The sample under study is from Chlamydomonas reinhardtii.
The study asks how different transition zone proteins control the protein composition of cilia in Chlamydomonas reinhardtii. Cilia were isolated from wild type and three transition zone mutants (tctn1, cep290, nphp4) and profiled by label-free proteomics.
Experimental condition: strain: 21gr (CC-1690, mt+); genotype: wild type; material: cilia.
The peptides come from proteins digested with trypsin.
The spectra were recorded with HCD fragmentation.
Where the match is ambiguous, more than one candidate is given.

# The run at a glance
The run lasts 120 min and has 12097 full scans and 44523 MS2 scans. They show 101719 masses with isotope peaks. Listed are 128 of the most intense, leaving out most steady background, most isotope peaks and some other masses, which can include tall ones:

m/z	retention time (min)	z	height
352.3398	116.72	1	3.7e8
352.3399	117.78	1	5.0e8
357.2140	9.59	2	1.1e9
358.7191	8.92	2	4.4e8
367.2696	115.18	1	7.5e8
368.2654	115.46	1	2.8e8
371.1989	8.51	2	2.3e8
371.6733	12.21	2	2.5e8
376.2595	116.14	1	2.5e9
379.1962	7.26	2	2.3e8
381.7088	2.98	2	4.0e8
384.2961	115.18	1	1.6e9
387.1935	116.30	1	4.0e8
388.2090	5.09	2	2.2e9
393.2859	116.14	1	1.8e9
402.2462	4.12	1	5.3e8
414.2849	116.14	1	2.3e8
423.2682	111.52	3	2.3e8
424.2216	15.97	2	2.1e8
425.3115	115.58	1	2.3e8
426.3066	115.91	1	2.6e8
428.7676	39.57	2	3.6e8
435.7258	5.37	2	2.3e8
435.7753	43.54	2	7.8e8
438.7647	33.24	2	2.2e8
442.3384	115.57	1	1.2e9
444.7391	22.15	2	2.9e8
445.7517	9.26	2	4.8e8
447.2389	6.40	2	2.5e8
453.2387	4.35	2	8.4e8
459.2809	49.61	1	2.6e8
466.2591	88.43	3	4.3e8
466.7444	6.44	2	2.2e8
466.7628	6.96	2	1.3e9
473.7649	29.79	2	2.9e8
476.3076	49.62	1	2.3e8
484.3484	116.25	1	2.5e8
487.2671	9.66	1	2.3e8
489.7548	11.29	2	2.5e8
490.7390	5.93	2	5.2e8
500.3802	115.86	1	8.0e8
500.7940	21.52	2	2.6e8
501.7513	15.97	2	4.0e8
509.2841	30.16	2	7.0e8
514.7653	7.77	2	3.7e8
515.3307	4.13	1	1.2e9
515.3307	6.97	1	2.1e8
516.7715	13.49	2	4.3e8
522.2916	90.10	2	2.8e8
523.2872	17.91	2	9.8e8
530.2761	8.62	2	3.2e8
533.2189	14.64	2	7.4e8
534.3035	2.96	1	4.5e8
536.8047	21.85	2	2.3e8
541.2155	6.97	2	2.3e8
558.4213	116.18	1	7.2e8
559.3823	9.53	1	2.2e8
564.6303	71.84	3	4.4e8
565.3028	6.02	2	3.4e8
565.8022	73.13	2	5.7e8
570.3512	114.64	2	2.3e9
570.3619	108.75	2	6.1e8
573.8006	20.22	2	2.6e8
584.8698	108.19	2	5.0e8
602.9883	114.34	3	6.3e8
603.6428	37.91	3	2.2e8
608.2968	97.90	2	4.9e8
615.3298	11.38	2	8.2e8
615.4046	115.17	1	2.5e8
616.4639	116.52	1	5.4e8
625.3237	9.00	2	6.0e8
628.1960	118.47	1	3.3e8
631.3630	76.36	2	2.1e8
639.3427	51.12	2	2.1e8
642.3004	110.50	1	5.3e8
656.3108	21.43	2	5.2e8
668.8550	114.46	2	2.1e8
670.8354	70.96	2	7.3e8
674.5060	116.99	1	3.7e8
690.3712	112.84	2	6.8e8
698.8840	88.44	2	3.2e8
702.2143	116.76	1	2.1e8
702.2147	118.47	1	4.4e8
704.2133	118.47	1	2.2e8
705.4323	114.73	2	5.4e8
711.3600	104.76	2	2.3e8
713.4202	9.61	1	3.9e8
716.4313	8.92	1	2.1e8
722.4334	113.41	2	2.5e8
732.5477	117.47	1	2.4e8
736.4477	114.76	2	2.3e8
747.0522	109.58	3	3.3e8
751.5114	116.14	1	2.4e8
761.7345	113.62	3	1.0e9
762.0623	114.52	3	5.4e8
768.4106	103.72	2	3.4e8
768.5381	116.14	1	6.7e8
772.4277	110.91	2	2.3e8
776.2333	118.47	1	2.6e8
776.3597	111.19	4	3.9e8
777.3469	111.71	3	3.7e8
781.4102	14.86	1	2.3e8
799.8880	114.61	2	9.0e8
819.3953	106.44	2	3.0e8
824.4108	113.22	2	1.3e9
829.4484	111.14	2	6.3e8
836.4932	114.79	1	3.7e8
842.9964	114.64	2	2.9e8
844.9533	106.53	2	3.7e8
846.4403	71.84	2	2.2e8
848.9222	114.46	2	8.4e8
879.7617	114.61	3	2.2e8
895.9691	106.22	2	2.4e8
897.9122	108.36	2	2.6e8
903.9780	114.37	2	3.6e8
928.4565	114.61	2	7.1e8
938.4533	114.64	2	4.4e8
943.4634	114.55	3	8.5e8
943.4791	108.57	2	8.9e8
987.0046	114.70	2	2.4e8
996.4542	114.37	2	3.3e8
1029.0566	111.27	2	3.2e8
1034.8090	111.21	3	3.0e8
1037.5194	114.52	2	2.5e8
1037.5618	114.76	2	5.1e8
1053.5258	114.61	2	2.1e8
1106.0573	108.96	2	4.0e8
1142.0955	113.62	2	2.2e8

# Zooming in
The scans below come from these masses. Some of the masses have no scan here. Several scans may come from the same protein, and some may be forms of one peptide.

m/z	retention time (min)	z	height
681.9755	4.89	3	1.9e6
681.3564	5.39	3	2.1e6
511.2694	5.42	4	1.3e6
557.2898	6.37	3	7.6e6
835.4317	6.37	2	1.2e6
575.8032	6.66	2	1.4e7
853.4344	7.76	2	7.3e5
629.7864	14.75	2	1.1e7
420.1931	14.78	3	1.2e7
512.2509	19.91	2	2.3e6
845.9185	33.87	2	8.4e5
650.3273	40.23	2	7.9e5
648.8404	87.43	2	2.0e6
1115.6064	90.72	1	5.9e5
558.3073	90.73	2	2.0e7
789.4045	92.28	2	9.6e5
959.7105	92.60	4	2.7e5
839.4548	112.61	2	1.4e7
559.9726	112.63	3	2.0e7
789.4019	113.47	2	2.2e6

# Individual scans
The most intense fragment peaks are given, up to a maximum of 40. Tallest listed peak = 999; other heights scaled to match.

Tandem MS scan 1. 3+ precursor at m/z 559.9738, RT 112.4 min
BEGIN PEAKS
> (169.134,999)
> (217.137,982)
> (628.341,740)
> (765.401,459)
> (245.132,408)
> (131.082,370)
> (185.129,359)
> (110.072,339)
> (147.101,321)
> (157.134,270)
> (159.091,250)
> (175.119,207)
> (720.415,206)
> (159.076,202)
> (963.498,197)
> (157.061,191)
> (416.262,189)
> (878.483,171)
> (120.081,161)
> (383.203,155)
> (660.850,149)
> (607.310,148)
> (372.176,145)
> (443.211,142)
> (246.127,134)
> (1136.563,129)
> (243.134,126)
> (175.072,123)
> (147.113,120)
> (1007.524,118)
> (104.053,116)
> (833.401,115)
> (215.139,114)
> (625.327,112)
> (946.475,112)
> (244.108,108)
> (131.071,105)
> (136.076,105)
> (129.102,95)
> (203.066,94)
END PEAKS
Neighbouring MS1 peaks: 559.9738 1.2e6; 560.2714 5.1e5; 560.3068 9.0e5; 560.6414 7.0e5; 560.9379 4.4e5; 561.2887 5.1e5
Peak labels: 104.053 [imm. M] | 110.072 [imm. H] | 157.134 [internal-IA-CO] | 175.119 [y1] | 185.129 [internal-IA] | 215.139 [internal-LE-CO] | 217.137 [a2] | 243.134 [internal-LE] | 245.132 [b2] | 372.176 [internal-LEE] | 383.203 [y6++] | 416.262 [y3] | 443.211 [internal-ALEE] | 625.327 [y10++] | 628.341 [y5] | 660.850 [y11++] | 765.401 [y6] | 878.483 [y7] | 1007.524 [y8] | 1136.563 [y9]
Best hit: LMIALEEIHPDQLR [0.99]
Source protein: Uncharacterized protein (CHLRE_17g703850v5, A8IPZ5)

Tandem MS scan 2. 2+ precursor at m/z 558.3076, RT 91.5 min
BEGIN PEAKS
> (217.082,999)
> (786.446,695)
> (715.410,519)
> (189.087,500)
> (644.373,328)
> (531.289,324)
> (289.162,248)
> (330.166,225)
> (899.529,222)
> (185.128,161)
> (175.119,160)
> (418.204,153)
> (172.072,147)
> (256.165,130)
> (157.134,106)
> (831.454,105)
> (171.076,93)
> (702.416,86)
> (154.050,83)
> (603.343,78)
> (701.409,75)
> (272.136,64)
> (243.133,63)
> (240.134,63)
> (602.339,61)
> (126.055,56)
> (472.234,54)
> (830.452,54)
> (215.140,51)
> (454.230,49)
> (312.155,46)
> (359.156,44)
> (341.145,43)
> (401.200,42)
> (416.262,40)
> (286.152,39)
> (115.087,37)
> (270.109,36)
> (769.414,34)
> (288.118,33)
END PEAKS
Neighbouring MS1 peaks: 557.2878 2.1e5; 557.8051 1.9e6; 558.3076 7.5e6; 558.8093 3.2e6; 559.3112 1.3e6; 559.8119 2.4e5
Peak labels: 157.134 [internal-IA-CO] | 175.119 [y1] | 185.128 [internal-IA] | 189.087 [a2] | 215.140 [internal-EI-CO] | 217.082 [b2] | 243.133 [internal-EI] | 256.165 [internal-IAA] | 272.136 [y2-NH3] | 289.162 [y2] | 312.155 [b3-H2O] | 330.166 [b3] | 401.200 [b4] | 418.204 [y3] | 454.230 [b5-H2O] | 531.289 [y4] | 644.373 [y5] | 715.410 [y6] | 769.414 [y7-NH3] | 786.446 [y7] | 899.529 [y8]
Best hit: SEIAALLENR [0.99]
Source protein: Uncharacterized protein (CHLRE_17g703850v5, A8IPZ5)

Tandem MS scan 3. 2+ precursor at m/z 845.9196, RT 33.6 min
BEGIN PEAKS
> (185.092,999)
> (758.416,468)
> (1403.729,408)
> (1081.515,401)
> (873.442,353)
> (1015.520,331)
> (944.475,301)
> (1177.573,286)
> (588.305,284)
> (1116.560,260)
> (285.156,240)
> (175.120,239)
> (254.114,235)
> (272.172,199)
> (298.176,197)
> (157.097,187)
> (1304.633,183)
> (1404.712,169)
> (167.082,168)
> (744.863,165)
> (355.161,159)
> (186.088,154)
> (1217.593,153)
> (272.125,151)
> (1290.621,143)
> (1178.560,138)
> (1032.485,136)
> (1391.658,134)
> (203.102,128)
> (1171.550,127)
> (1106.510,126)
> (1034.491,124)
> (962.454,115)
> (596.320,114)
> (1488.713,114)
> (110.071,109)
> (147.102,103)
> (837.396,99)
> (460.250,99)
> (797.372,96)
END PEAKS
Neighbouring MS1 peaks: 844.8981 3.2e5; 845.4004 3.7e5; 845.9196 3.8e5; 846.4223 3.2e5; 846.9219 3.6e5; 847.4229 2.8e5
Peak labels: 175.120 [y1] | 185.092 [b2-H2O] | 203.102 [b2] | 254.114 [internal-PSS-H2O] | 272.125 [internal-PSS] | 272.172 [y2] | 460.250 [y4] | 588.305 [y6] | 744.863 [y16++] | 758.416 [y8] | 837.396 [p-NH3++] | 873.442 [y9] | 944.475 [y10] | 1015.520 [y11] | 1116.560 [y12] | 1217.593 [y13] | 1304.633 [y14] | 1391.658 [y15] | 1488.713 [y16]
Best hit: TTPSSTTAADGLGATSPR [0.99]
Source protein: Uncharacterized protein (CHLRE_12g555378v5, A0A2K3D742)

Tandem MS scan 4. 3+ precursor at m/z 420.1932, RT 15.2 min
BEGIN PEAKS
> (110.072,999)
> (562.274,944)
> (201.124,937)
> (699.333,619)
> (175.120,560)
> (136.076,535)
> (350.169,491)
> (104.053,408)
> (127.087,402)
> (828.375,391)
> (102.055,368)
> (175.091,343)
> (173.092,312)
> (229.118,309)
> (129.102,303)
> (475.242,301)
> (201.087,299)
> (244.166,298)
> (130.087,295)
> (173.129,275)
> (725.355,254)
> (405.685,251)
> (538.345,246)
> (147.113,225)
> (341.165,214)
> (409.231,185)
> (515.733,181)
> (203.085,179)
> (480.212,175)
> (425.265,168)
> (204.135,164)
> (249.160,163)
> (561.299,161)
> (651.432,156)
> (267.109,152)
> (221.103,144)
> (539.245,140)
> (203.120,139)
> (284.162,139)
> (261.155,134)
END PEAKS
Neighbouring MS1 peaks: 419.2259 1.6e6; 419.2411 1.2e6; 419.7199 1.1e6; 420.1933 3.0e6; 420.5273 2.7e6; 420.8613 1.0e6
Peak labels: 102.055 [imm. E] | 104.053 [imm. M] | 110.072 [imm. H] | 173.092 [internal-EA-CO] | 175.091 [internal-AM-CO] | 175.120 [y1] | 201.087 [internal-EA] | 201.124 [a2] | 203.085 [internal-AM] | 229.118 [b2] | 267.109 [internal-EH] | 341.165 [y5-H2O++] | 350.169 [y5++] | 405.685 [y6-H2O++] | 475.242 [y3] | 480.212 [y7++] | 515.733 [y8++] | 562.274 [y4] | 699.333 [y5] | 828.375 [y6]
Best hit: VEAMEHSWNR [0.99]
Source protein: Uncharacterized protein (CHLRE_17g703850v5, A8IPZ5)

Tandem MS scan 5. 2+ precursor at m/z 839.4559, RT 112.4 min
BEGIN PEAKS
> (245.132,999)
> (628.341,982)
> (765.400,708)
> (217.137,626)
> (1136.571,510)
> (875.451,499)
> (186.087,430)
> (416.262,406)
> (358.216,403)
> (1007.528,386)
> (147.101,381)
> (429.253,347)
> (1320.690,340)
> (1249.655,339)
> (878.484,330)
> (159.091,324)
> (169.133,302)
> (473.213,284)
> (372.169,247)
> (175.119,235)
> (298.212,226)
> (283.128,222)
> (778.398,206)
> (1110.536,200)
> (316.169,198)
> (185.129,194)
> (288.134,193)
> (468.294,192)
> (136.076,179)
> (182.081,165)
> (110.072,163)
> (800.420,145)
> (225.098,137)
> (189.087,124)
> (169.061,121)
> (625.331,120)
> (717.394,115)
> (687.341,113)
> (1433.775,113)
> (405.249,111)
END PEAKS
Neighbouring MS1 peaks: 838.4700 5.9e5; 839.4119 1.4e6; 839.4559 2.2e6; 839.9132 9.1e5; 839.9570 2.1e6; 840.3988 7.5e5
The same neutral mass as scan 1, in a different charge state and at about the same time. Shared peaks include scan 1's y1, y3, y5, y6, y7, y8, y9 and y10++.
Peak labels: 110.072 [imm. H] | 175.119 [y1] | 185.129 [internal-IA] | 217.137 [a2] | 245.132 [b2] | 298.212 [internal-IAL] | 316.169 [internal-MIA] | 358.216 [b3] | 416.262 [y3] | 429.253 [b4] | 625.331 [y10++] | 628.341 [y5] | 687.341 [b12-NH3++] | 717.394 [y12++] | 765.400 [y6] | 800.420 [b7] | 878.484 [y7] | 1007.528 [y8] | 1136.571 [y9] | 1249.655 [y10] | 1320.690 [y11] | 1433.775 [y12]
Best hit: LMIALEEIHPDQLR [0.99]
Source protein: Uncharacterized protein (CHLRE_17g703850v5, A8IPZ5)

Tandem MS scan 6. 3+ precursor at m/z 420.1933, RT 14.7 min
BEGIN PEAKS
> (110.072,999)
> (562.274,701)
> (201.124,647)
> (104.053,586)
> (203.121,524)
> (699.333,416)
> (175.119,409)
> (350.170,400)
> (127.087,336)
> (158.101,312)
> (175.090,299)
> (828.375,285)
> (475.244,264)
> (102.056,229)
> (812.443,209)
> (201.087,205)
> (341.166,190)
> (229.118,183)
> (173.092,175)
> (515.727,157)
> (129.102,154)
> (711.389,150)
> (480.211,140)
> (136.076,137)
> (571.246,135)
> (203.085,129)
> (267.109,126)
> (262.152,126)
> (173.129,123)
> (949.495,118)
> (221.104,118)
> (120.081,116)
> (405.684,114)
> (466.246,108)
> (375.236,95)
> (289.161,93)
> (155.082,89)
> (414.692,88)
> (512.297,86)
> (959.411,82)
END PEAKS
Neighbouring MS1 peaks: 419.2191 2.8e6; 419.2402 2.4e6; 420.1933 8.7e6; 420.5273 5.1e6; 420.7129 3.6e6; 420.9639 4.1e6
The same precursor as scan 4. Shared peaks include that scan's y1, y3, y4, y5, y5++, y6, y7++ and y8++.
Peak labels: 102.056 [imm. E] | 104.053 [imm. M] | 110.072 [imm. H] | 173.092 [internal-EA-CO] | 175.090 [internal-AM-CO] | 175.119 [y1] | 201.087 [internal-EA] | 201.124 [a2] | 203.085 [internal-AM] | 229.118 [b2] | 267.109 [internal-EH] | 289.161 [y2] | 341.166 [y5-H2O++] | 350.170 [y5++] | 405.684 [y6-H2O++] | 414.692 [y6++] | 475.244 [y3] | 480.211 [y7++] | 515.727 [y8++] | 562.274 [y4] | 571.246 [y9-H2O++] | 699.333 [y5] | 828.375 [y6] | 959.411 [y7]
Best hit: VEAMEHSWNR [0.99]
Source protein: Uncharacterized protein (CHLRE_17g703850v5, A8IPZ5)
Probably co-isolated: MVTGDNIHTAQHISR, 4+, precursor 420.71. Ions: 262.152 [y2] | 375.236 [y3] | 512.297 [y4] | 711.389 [y6] | 812.443 [y7] | 949.495 [y8]

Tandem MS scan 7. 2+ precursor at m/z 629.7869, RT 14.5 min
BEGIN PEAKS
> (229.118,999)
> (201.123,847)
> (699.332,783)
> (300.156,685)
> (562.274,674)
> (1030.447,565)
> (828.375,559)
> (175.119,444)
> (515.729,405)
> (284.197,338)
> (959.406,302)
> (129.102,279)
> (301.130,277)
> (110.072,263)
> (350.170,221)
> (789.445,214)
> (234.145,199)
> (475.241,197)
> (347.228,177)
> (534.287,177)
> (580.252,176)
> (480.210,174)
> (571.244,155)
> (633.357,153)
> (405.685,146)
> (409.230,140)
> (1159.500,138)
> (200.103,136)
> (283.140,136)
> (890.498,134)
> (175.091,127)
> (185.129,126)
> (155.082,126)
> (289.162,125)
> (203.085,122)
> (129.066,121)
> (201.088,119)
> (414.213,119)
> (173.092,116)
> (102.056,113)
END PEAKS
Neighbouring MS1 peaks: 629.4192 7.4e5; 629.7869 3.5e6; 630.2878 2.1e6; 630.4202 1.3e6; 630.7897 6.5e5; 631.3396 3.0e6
The same neutral mass as scan 6, at another charge and at about the same time. Recurring here: scan 6's y2, y3, y4, y5, y5++, y6, y7++ and y8++.
Peak labels: 102.056 [imm. E] | 110.072 [imm. H] | 173.092 [internal-EA-CO] | 175.091 [internal-AM-CO] | 175.119 [y1] | 201.088 [internal-EA] | 201.123 [a2] | 203.085 [internal-AM] | 229.118 [b2] | 289.162 [y2] | 300.156 [b3] | 301.130 [internal-WN] | 350.170 [y5++] | 405.685 [y6-H2O++] | 475.241 [y3] | 480.210 [y7++] | 515.729 [y8++] | 562.274 [y4] | 571.244 [y9-H2O++] | 580.252 [y9++] | 699.332 [y5] | 828.375 [y6] | 1030.447 [y8] | 1159.500 [y9]
Best hit: VEAMEHSWNR [0.99]
Source protein: Uncharacterized protein (CHLRE_17g703850v5, A8IPZ5)

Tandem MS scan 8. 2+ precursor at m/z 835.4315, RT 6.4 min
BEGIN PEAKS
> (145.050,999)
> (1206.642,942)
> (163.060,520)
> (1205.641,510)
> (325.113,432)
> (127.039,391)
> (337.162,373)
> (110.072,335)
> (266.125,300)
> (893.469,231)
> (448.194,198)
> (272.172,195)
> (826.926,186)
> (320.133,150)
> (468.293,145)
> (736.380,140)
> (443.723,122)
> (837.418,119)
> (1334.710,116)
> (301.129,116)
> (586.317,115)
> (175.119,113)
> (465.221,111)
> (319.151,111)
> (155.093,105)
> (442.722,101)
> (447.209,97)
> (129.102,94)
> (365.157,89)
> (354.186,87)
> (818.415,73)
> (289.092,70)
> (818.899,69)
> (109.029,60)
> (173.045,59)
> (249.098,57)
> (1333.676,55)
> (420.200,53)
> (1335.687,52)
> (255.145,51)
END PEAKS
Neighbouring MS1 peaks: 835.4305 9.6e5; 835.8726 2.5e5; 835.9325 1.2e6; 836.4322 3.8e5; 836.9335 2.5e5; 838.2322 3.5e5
Peak labels: 110.072 [imm. H] | 175.119 [y1] | 255.145 [y2-NH3] | 272.172 [y2] | 319.151 [b3-H2O] | 320.133 [b3-NH3] | 337.162 [b3] | 447.209 [b4-H2O] | 448.194 [b4-NH3] | 465.221 [b4] | 468.293 [y4] | 1205.641 [y10]
Best hit: QAHQPQQQQQPVPR [0.90]
Source protein: Uncharacterized protein (CHLRE_12g555378v5, A0A2K3D742)

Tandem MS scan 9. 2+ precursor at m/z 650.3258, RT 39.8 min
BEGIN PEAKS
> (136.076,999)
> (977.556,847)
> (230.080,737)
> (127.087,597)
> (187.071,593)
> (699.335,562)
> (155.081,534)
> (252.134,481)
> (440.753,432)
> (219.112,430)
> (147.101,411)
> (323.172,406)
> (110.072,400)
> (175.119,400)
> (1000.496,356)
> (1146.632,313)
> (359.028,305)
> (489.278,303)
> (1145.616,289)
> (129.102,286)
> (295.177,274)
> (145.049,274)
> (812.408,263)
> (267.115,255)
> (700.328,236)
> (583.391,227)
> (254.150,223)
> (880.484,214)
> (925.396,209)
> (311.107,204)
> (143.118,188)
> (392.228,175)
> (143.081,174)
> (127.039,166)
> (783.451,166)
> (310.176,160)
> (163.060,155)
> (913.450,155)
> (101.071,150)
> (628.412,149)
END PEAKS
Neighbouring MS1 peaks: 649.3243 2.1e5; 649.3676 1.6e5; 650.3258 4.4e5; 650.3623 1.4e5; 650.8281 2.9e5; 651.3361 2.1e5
Peak labels: 129.102 [y1-H2O] | 136.076 [imm. Y] | 187.071 [b2] | 310.176 [y2] | 699.335 [y7] | 812.408 [y8] | 913.450 [y9] | 1000.496 [y10]
Best hit: EGLSTLGSSGTYK [0.99]
Source protein: Uncharacterized protein (CHLRE_12g555378v5, A0A2K3D742)
Probably co-isolated: GPPAPPPAVAAAQR, 2+, precursor 650.36. Ions: 155.081 [b2] | 175.119 [y1] | 252.134 [b3] | 323.172 [b4] | 783.451 [y8] | 977.556 [y10]

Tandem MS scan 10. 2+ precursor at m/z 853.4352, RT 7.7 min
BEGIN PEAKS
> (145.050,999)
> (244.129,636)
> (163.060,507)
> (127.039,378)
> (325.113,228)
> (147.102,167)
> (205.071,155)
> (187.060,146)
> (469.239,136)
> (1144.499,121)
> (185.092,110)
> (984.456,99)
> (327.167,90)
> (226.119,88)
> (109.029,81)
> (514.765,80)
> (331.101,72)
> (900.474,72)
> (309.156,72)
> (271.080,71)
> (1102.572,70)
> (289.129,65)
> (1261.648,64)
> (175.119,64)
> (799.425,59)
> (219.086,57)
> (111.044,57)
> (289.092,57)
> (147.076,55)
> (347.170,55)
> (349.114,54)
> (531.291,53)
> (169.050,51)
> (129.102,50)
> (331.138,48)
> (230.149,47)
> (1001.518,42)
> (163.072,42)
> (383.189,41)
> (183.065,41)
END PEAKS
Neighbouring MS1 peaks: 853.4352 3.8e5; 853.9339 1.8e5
Peak labels: 147.076 [y1] | 226.119 [b3-H2O] | 244.129 [b3] | 327.167 [b4-H2O] | 469.239 [y4] | 799.425 [y7] | 900.474 [y8] | 1001.518 [y9] | 1102.572 [y10]
Best hit: AATTTGTTTTTTKPQPQ [0.90]
Source protein: Uncharacterized protein (CHLRE_12g555378v5, A0A2K3D742)

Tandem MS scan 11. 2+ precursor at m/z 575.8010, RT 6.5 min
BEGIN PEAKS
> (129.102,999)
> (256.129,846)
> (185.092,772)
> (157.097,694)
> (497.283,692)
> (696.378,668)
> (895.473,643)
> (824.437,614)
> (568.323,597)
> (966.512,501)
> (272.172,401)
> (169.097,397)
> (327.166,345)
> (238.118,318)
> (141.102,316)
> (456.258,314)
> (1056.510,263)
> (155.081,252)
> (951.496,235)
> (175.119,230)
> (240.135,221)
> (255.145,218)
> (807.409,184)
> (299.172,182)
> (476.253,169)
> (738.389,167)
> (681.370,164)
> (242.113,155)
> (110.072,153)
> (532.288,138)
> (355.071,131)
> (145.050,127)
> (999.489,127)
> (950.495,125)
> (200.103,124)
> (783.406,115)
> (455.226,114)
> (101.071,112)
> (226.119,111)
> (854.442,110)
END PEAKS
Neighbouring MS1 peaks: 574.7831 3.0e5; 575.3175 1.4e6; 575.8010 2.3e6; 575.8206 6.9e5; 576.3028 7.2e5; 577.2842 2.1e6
Peak labels: 101.071 [imm. Q] | 141.102 [internal-PA-CO] | 157.097 [a2] | 169.097 [internal-PA] | 175.119 [y1] | 185.092 [b2] | 200.103 [internal-AQ] | 226.119 [internal-PQ] | 238.118 [b3-H2O] | 240.135 [internal-PAA] | 255.145 [y2-NH3] | 256.129 [b3] | 272.172 [y2] | 299.172 [a4] | 327.166 [b4] | 455.226 [b5] | 497.283 [y4] | 532.288 [y10++] | 568.323 [y5] | 696.378 [y6] | 807.409 [y7-NH3] | 824.437 [y7] | 895.473 [y8] | 966.512 [y9]
Best hit: SPAAQQAPQPR [0.99]
Source protein: Uncharacterized protein (CHLRE_12g555378v5, A0A2K3D742)

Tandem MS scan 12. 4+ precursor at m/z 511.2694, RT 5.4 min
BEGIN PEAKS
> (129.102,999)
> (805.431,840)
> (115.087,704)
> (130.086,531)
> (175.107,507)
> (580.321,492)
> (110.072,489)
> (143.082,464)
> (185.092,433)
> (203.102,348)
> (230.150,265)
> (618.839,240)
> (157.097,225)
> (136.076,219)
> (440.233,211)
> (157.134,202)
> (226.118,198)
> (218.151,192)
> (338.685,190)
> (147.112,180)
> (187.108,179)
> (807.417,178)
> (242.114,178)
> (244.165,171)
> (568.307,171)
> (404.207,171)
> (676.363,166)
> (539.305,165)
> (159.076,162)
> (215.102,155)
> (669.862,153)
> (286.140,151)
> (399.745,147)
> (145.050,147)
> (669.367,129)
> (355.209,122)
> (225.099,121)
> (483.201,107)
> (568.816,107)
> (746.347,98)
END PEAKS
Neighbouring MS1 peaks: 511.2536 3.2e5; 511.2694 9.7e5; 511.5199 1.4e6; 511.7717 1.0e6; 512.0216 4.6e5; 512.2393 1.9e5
Peak labels: 110.072 [imm. H] | 115.087 [a2] | 129.102 [y1-H2O] | 130.086 [y1-NH3] | 143.082 [b2] | 147.112 [y1] | 159.076 [internal-TG] | 175.107 [internal-TT-CO] | 185.092 [internal-TT-H2O] | 203.102 [internal-TT] | 218.151 [y2] | 226.118 [b3-H2O] | 230.150 [internal-TK] | 355.209 [y3] | 580.321 [y5] | 618.839 [y11++] | 669.367 [y12++] | 805.431 [y7]
Best hit: AATTTGTTTTTTKPQPQHAK [0.90]
Source protein: Uncharacterized protein (CHLRE_12g555378v5, A0A2K3D742)

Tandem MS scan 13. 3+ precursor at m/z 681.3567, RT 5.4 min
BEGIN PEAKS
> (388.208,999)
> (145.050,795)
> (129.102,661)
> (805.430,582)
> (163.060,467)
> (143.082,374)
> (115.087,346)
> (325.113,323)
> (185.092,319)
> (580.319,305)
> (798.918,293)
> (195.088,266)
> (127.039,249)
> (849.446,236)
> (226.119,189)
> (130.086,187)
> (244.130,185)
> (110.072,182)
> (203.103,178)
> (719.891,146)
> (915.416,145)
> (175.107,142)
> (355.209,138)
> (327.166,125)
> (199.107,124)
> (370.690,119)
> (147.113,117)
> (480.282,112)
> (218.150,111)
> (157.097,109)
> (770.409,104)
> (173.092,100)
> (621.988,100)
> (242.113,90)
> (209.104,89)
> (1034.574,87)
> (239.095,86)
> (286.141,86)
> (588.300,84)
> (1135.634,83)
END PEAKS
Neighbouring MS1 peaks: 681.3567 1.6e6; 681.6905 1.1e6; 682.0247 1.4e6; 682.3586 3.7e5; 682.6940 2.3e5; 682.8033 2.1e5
Same neutral mass as scan 12, at another charge and at about the same time. The peaks in common include scan 12's b2, y1, y2, y3, y5 and y7.
Peak labels: 110.072 [imm. H] | 115.087 [a2] | 129.102 [y1-H2O] | 130.086 [y1-NH3] | 143.082 [b2] | 147.113 [y1] | 173.092 [internal-AT] | 175.107 [internal-TT-CO] | 185.092 [internal-TT-H2O] | 203.103 [internal-TT] | 209.104 [internal-HA] | 218.150 [y2] | 226.119 [b3-H2O] | 244.130 [b3] | 327.166 [b4-H2O] | 355.209 [y3] | 580.319 [y5] | 719.891 [y13++] | 770.409 [y14++] | 798.918 [y15++] | 805.430 [y7] | 849.446 [y16++] | 1034.574 [y9]
Best hit: AATTTGTTTTTTKPQPQHAK [0.99]
Source protein: Uncharacterized protein (CHLRE_12g555378v5, A0A2K3D742)

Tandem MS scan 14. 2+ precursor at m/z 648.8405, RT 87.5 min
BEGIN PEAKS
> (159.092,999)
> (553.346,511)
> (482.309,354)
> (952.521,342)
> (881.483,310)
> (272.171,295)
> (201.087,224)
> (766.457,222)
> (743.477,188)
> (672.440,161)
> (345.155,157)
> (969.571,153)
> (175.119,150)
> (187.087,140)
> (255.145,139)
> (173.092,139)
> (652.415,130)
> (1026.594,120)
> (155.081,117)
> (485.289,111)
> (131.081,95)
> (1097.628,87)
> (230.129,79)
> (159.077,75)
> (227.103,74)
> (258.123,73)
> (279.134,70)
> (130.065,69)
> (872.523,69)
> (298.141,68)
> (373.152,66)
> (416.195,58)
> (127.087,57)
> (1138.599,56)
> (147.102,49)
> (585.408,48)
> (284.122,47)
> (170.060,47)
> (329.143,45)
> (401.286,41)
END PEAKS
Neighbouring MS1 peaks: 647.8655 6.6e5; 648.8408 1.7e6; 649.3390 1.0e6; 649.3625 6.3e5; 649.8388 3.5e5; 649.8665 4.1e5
Peak labels: 131.081 [a2] | 159.077 [b2] | 159.092 [imm. W] | 175.119 [y1] | 230.129 [internal-AW-CO] | 255.145 [y2-NH3] | 258.123 [internal-AW] | 272.171 [y2] | 329.143 [internal-DNV] | 345.155 [b3] | 373.152 [internal-WAD] | 416.195 [b4] | 482.309 [y4] | 553.346 [y5] | 652.415 [y6] | 766.457 [y7] | 881.483 [y8] | 952.521 [y9] | 1138.599 [y10]
Best hit: SAWADNVAPIPR [0.99]
Source protein: Uncharacterized protein (CHLRE_12g555378v5, A0A2K3D742)

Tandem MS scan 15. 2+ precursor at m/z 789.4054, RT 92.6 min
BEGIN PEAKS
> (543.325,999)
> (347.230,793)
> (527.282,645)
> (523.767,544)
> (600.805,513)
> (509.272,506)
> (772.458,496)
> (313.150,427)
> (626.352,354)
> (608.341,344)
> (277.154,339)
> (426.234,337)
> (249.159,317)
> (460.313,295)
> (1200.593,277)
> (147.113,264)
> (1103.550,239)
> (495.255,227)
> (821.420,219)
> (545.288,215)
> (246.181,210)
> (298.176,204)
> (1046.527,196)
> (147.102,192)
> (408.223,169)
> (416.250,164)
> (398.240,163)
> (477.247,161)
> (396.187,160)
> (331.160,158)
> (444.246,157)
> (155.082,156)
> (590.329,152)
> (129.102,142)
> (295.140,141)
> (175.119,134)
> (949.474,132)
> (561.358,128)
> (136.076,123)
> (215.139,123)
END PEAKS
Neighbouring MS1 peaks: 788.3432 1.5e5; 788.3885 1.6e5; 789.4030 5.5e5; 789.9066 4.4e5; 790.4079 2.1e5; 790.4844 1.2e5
Peak labels: 136.076 [imm. Y] | 175.119 [y1] | 249.159 [a2] | 277.154 [b2] | 523.767 [y10++] | 543.325 [y5] | 600.805 [y12++] | 821.420 [y7] | 949.474 [y9] | 1046.527 [y10] | 1103.550 [y11] | 1200.593 [y12]
Best hit: LYTPGPGAYDPVATR [0.99]
Source protein: Uncharacterized protein (CHLRE_12g555378v5, A0A2K3D742)

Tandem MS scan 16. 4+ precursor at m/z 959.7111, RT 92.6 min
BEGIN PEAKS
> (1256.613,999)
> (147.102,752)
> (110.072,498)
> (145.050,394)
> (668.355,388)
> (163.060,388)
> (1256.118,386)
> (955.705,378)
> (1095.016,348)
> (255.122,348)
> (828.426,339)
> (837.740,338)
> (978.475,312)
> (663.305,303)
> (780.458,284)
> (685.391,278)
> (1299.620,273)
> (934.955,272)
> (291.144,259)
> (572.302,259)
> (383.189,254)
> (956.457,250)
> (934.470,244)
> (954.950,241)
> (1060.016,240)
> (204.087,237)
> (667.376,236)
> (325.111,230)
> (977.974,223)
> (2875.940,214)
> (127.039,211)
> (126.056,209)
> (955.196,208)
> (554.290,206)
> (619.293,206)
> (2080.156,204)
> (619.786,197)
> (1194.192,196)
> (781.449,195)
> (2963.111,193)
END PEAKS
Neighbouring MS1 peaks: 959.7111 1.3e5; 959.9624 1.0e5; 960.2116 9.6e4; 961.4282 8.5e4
Peak labels: 110.072 [imm. H] | 619.293 [b11++] | 828.426 [y16++] | 837.740 [y25+++] | 934.470 [y18++] | 954.950 [p-H2O++++] | 955.196 [p-NH3++++] | 977.974 [y19++] | 978.475 [y19++ isotope] | 1095.016 [y21++] | 1256.118 [y25++] | 1256.613 [y25++ isotope] | 1299.620 [y26++]
Best hit: EQAAHEYLGTHSPGPAAYSPDVSPTRPSPPAYSSPGR isolated at M+1 [0.60]
Source protein: Uncharacterized protein (CHLRE_12g555378v5, A0A2K3D742), if the peptide is right

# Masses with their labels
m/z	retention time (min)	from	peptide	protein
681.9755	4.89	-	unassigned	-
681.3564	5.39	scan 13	AATTTGTTTTTTKPQPQHAK	Uncharacterized protein (A0A2K3D742)
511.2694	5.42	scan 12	AATTTGTTTTTTKPQPQHAK	Uncharacterized protein (A0A2K3D742)
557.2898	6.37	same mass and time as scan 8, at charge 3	QAHQPQQQQQPVPR	Uncharacterized protein (A0A2K3D742)
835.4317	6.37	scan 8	QAHQPQQQQQPVPR	Uncharacterized protein (A0A2K3D742)
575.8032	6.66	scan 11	SPAAQQAPQPR	Uncharacterized protein (A0A2K3D742)
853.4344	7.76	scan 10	AATTTGTTTTTTKPQPQ	Uncharacterized protein (A0A2K3D742)
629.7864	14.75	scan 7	VEAMEHSWNR	Uncharacterized protein (A8IPZ5)
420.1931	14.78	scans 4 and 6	VEAMEHSWNR	Uncharacterized protein (A8IPZ5)
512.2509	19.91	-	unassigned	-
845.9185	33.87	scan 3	TTPSSTTAADGLGATSPR	Uncharacterized protein (A0A2K3D742)
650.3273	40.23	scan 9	EGLSTLGSSGTYK	Uncharacterized protein (A0A2K3D742)
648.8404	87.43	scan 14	SAWADNVAPIPR	Uncharacterized protein (A0A2K3D742)
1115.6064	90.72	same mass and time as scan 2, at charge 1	SEIAALLENR	Uncharacterized protein (A8IPZ5)
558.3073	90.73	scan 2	SEIAALLENR	Uncharacterized protein (A8IPZ5)
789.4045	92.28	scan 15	LYTPGPGAYDPVATR	Uncharacterized protein (A0A2K3D742)
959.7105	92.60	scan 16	EQAAHEYLGTHSPGPAAYSPDVSPTRPSPPAYSSPGR isolated at M+1 (uncertain)	Uncharacterized protein (A0A2K3D742), if the peptide is right
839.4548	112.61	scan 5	LMIALEEIHPDQLR	Uncharacterized protein (A8IPZ5)
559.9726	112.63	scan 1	LMIALEEIHPDQLR	Uncharacterized protein (A8IPZ5)
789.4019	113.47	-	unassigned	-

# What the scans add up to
- Scans 1, 2, 4, 5, 6 and 7: 3 peptides of Uncharacterized protein (CHLRE_17g703850v5, A8IPZ5). These scans cover residues 333-342, 385-394 and 454-467 of its 749 residues.
- Scans 3, 8, 9, 10, 11, 12, 13, 14 and 15: 8 peptides of Uncharacterized protein (CHLRE_12g555378v5, A0A2K3D742). These scans cover residues 327-337, 382-401, 403-416, 533-544, 546-563, 627-641 and 716-728 of its 958 residues. Scan 16 may belong here too.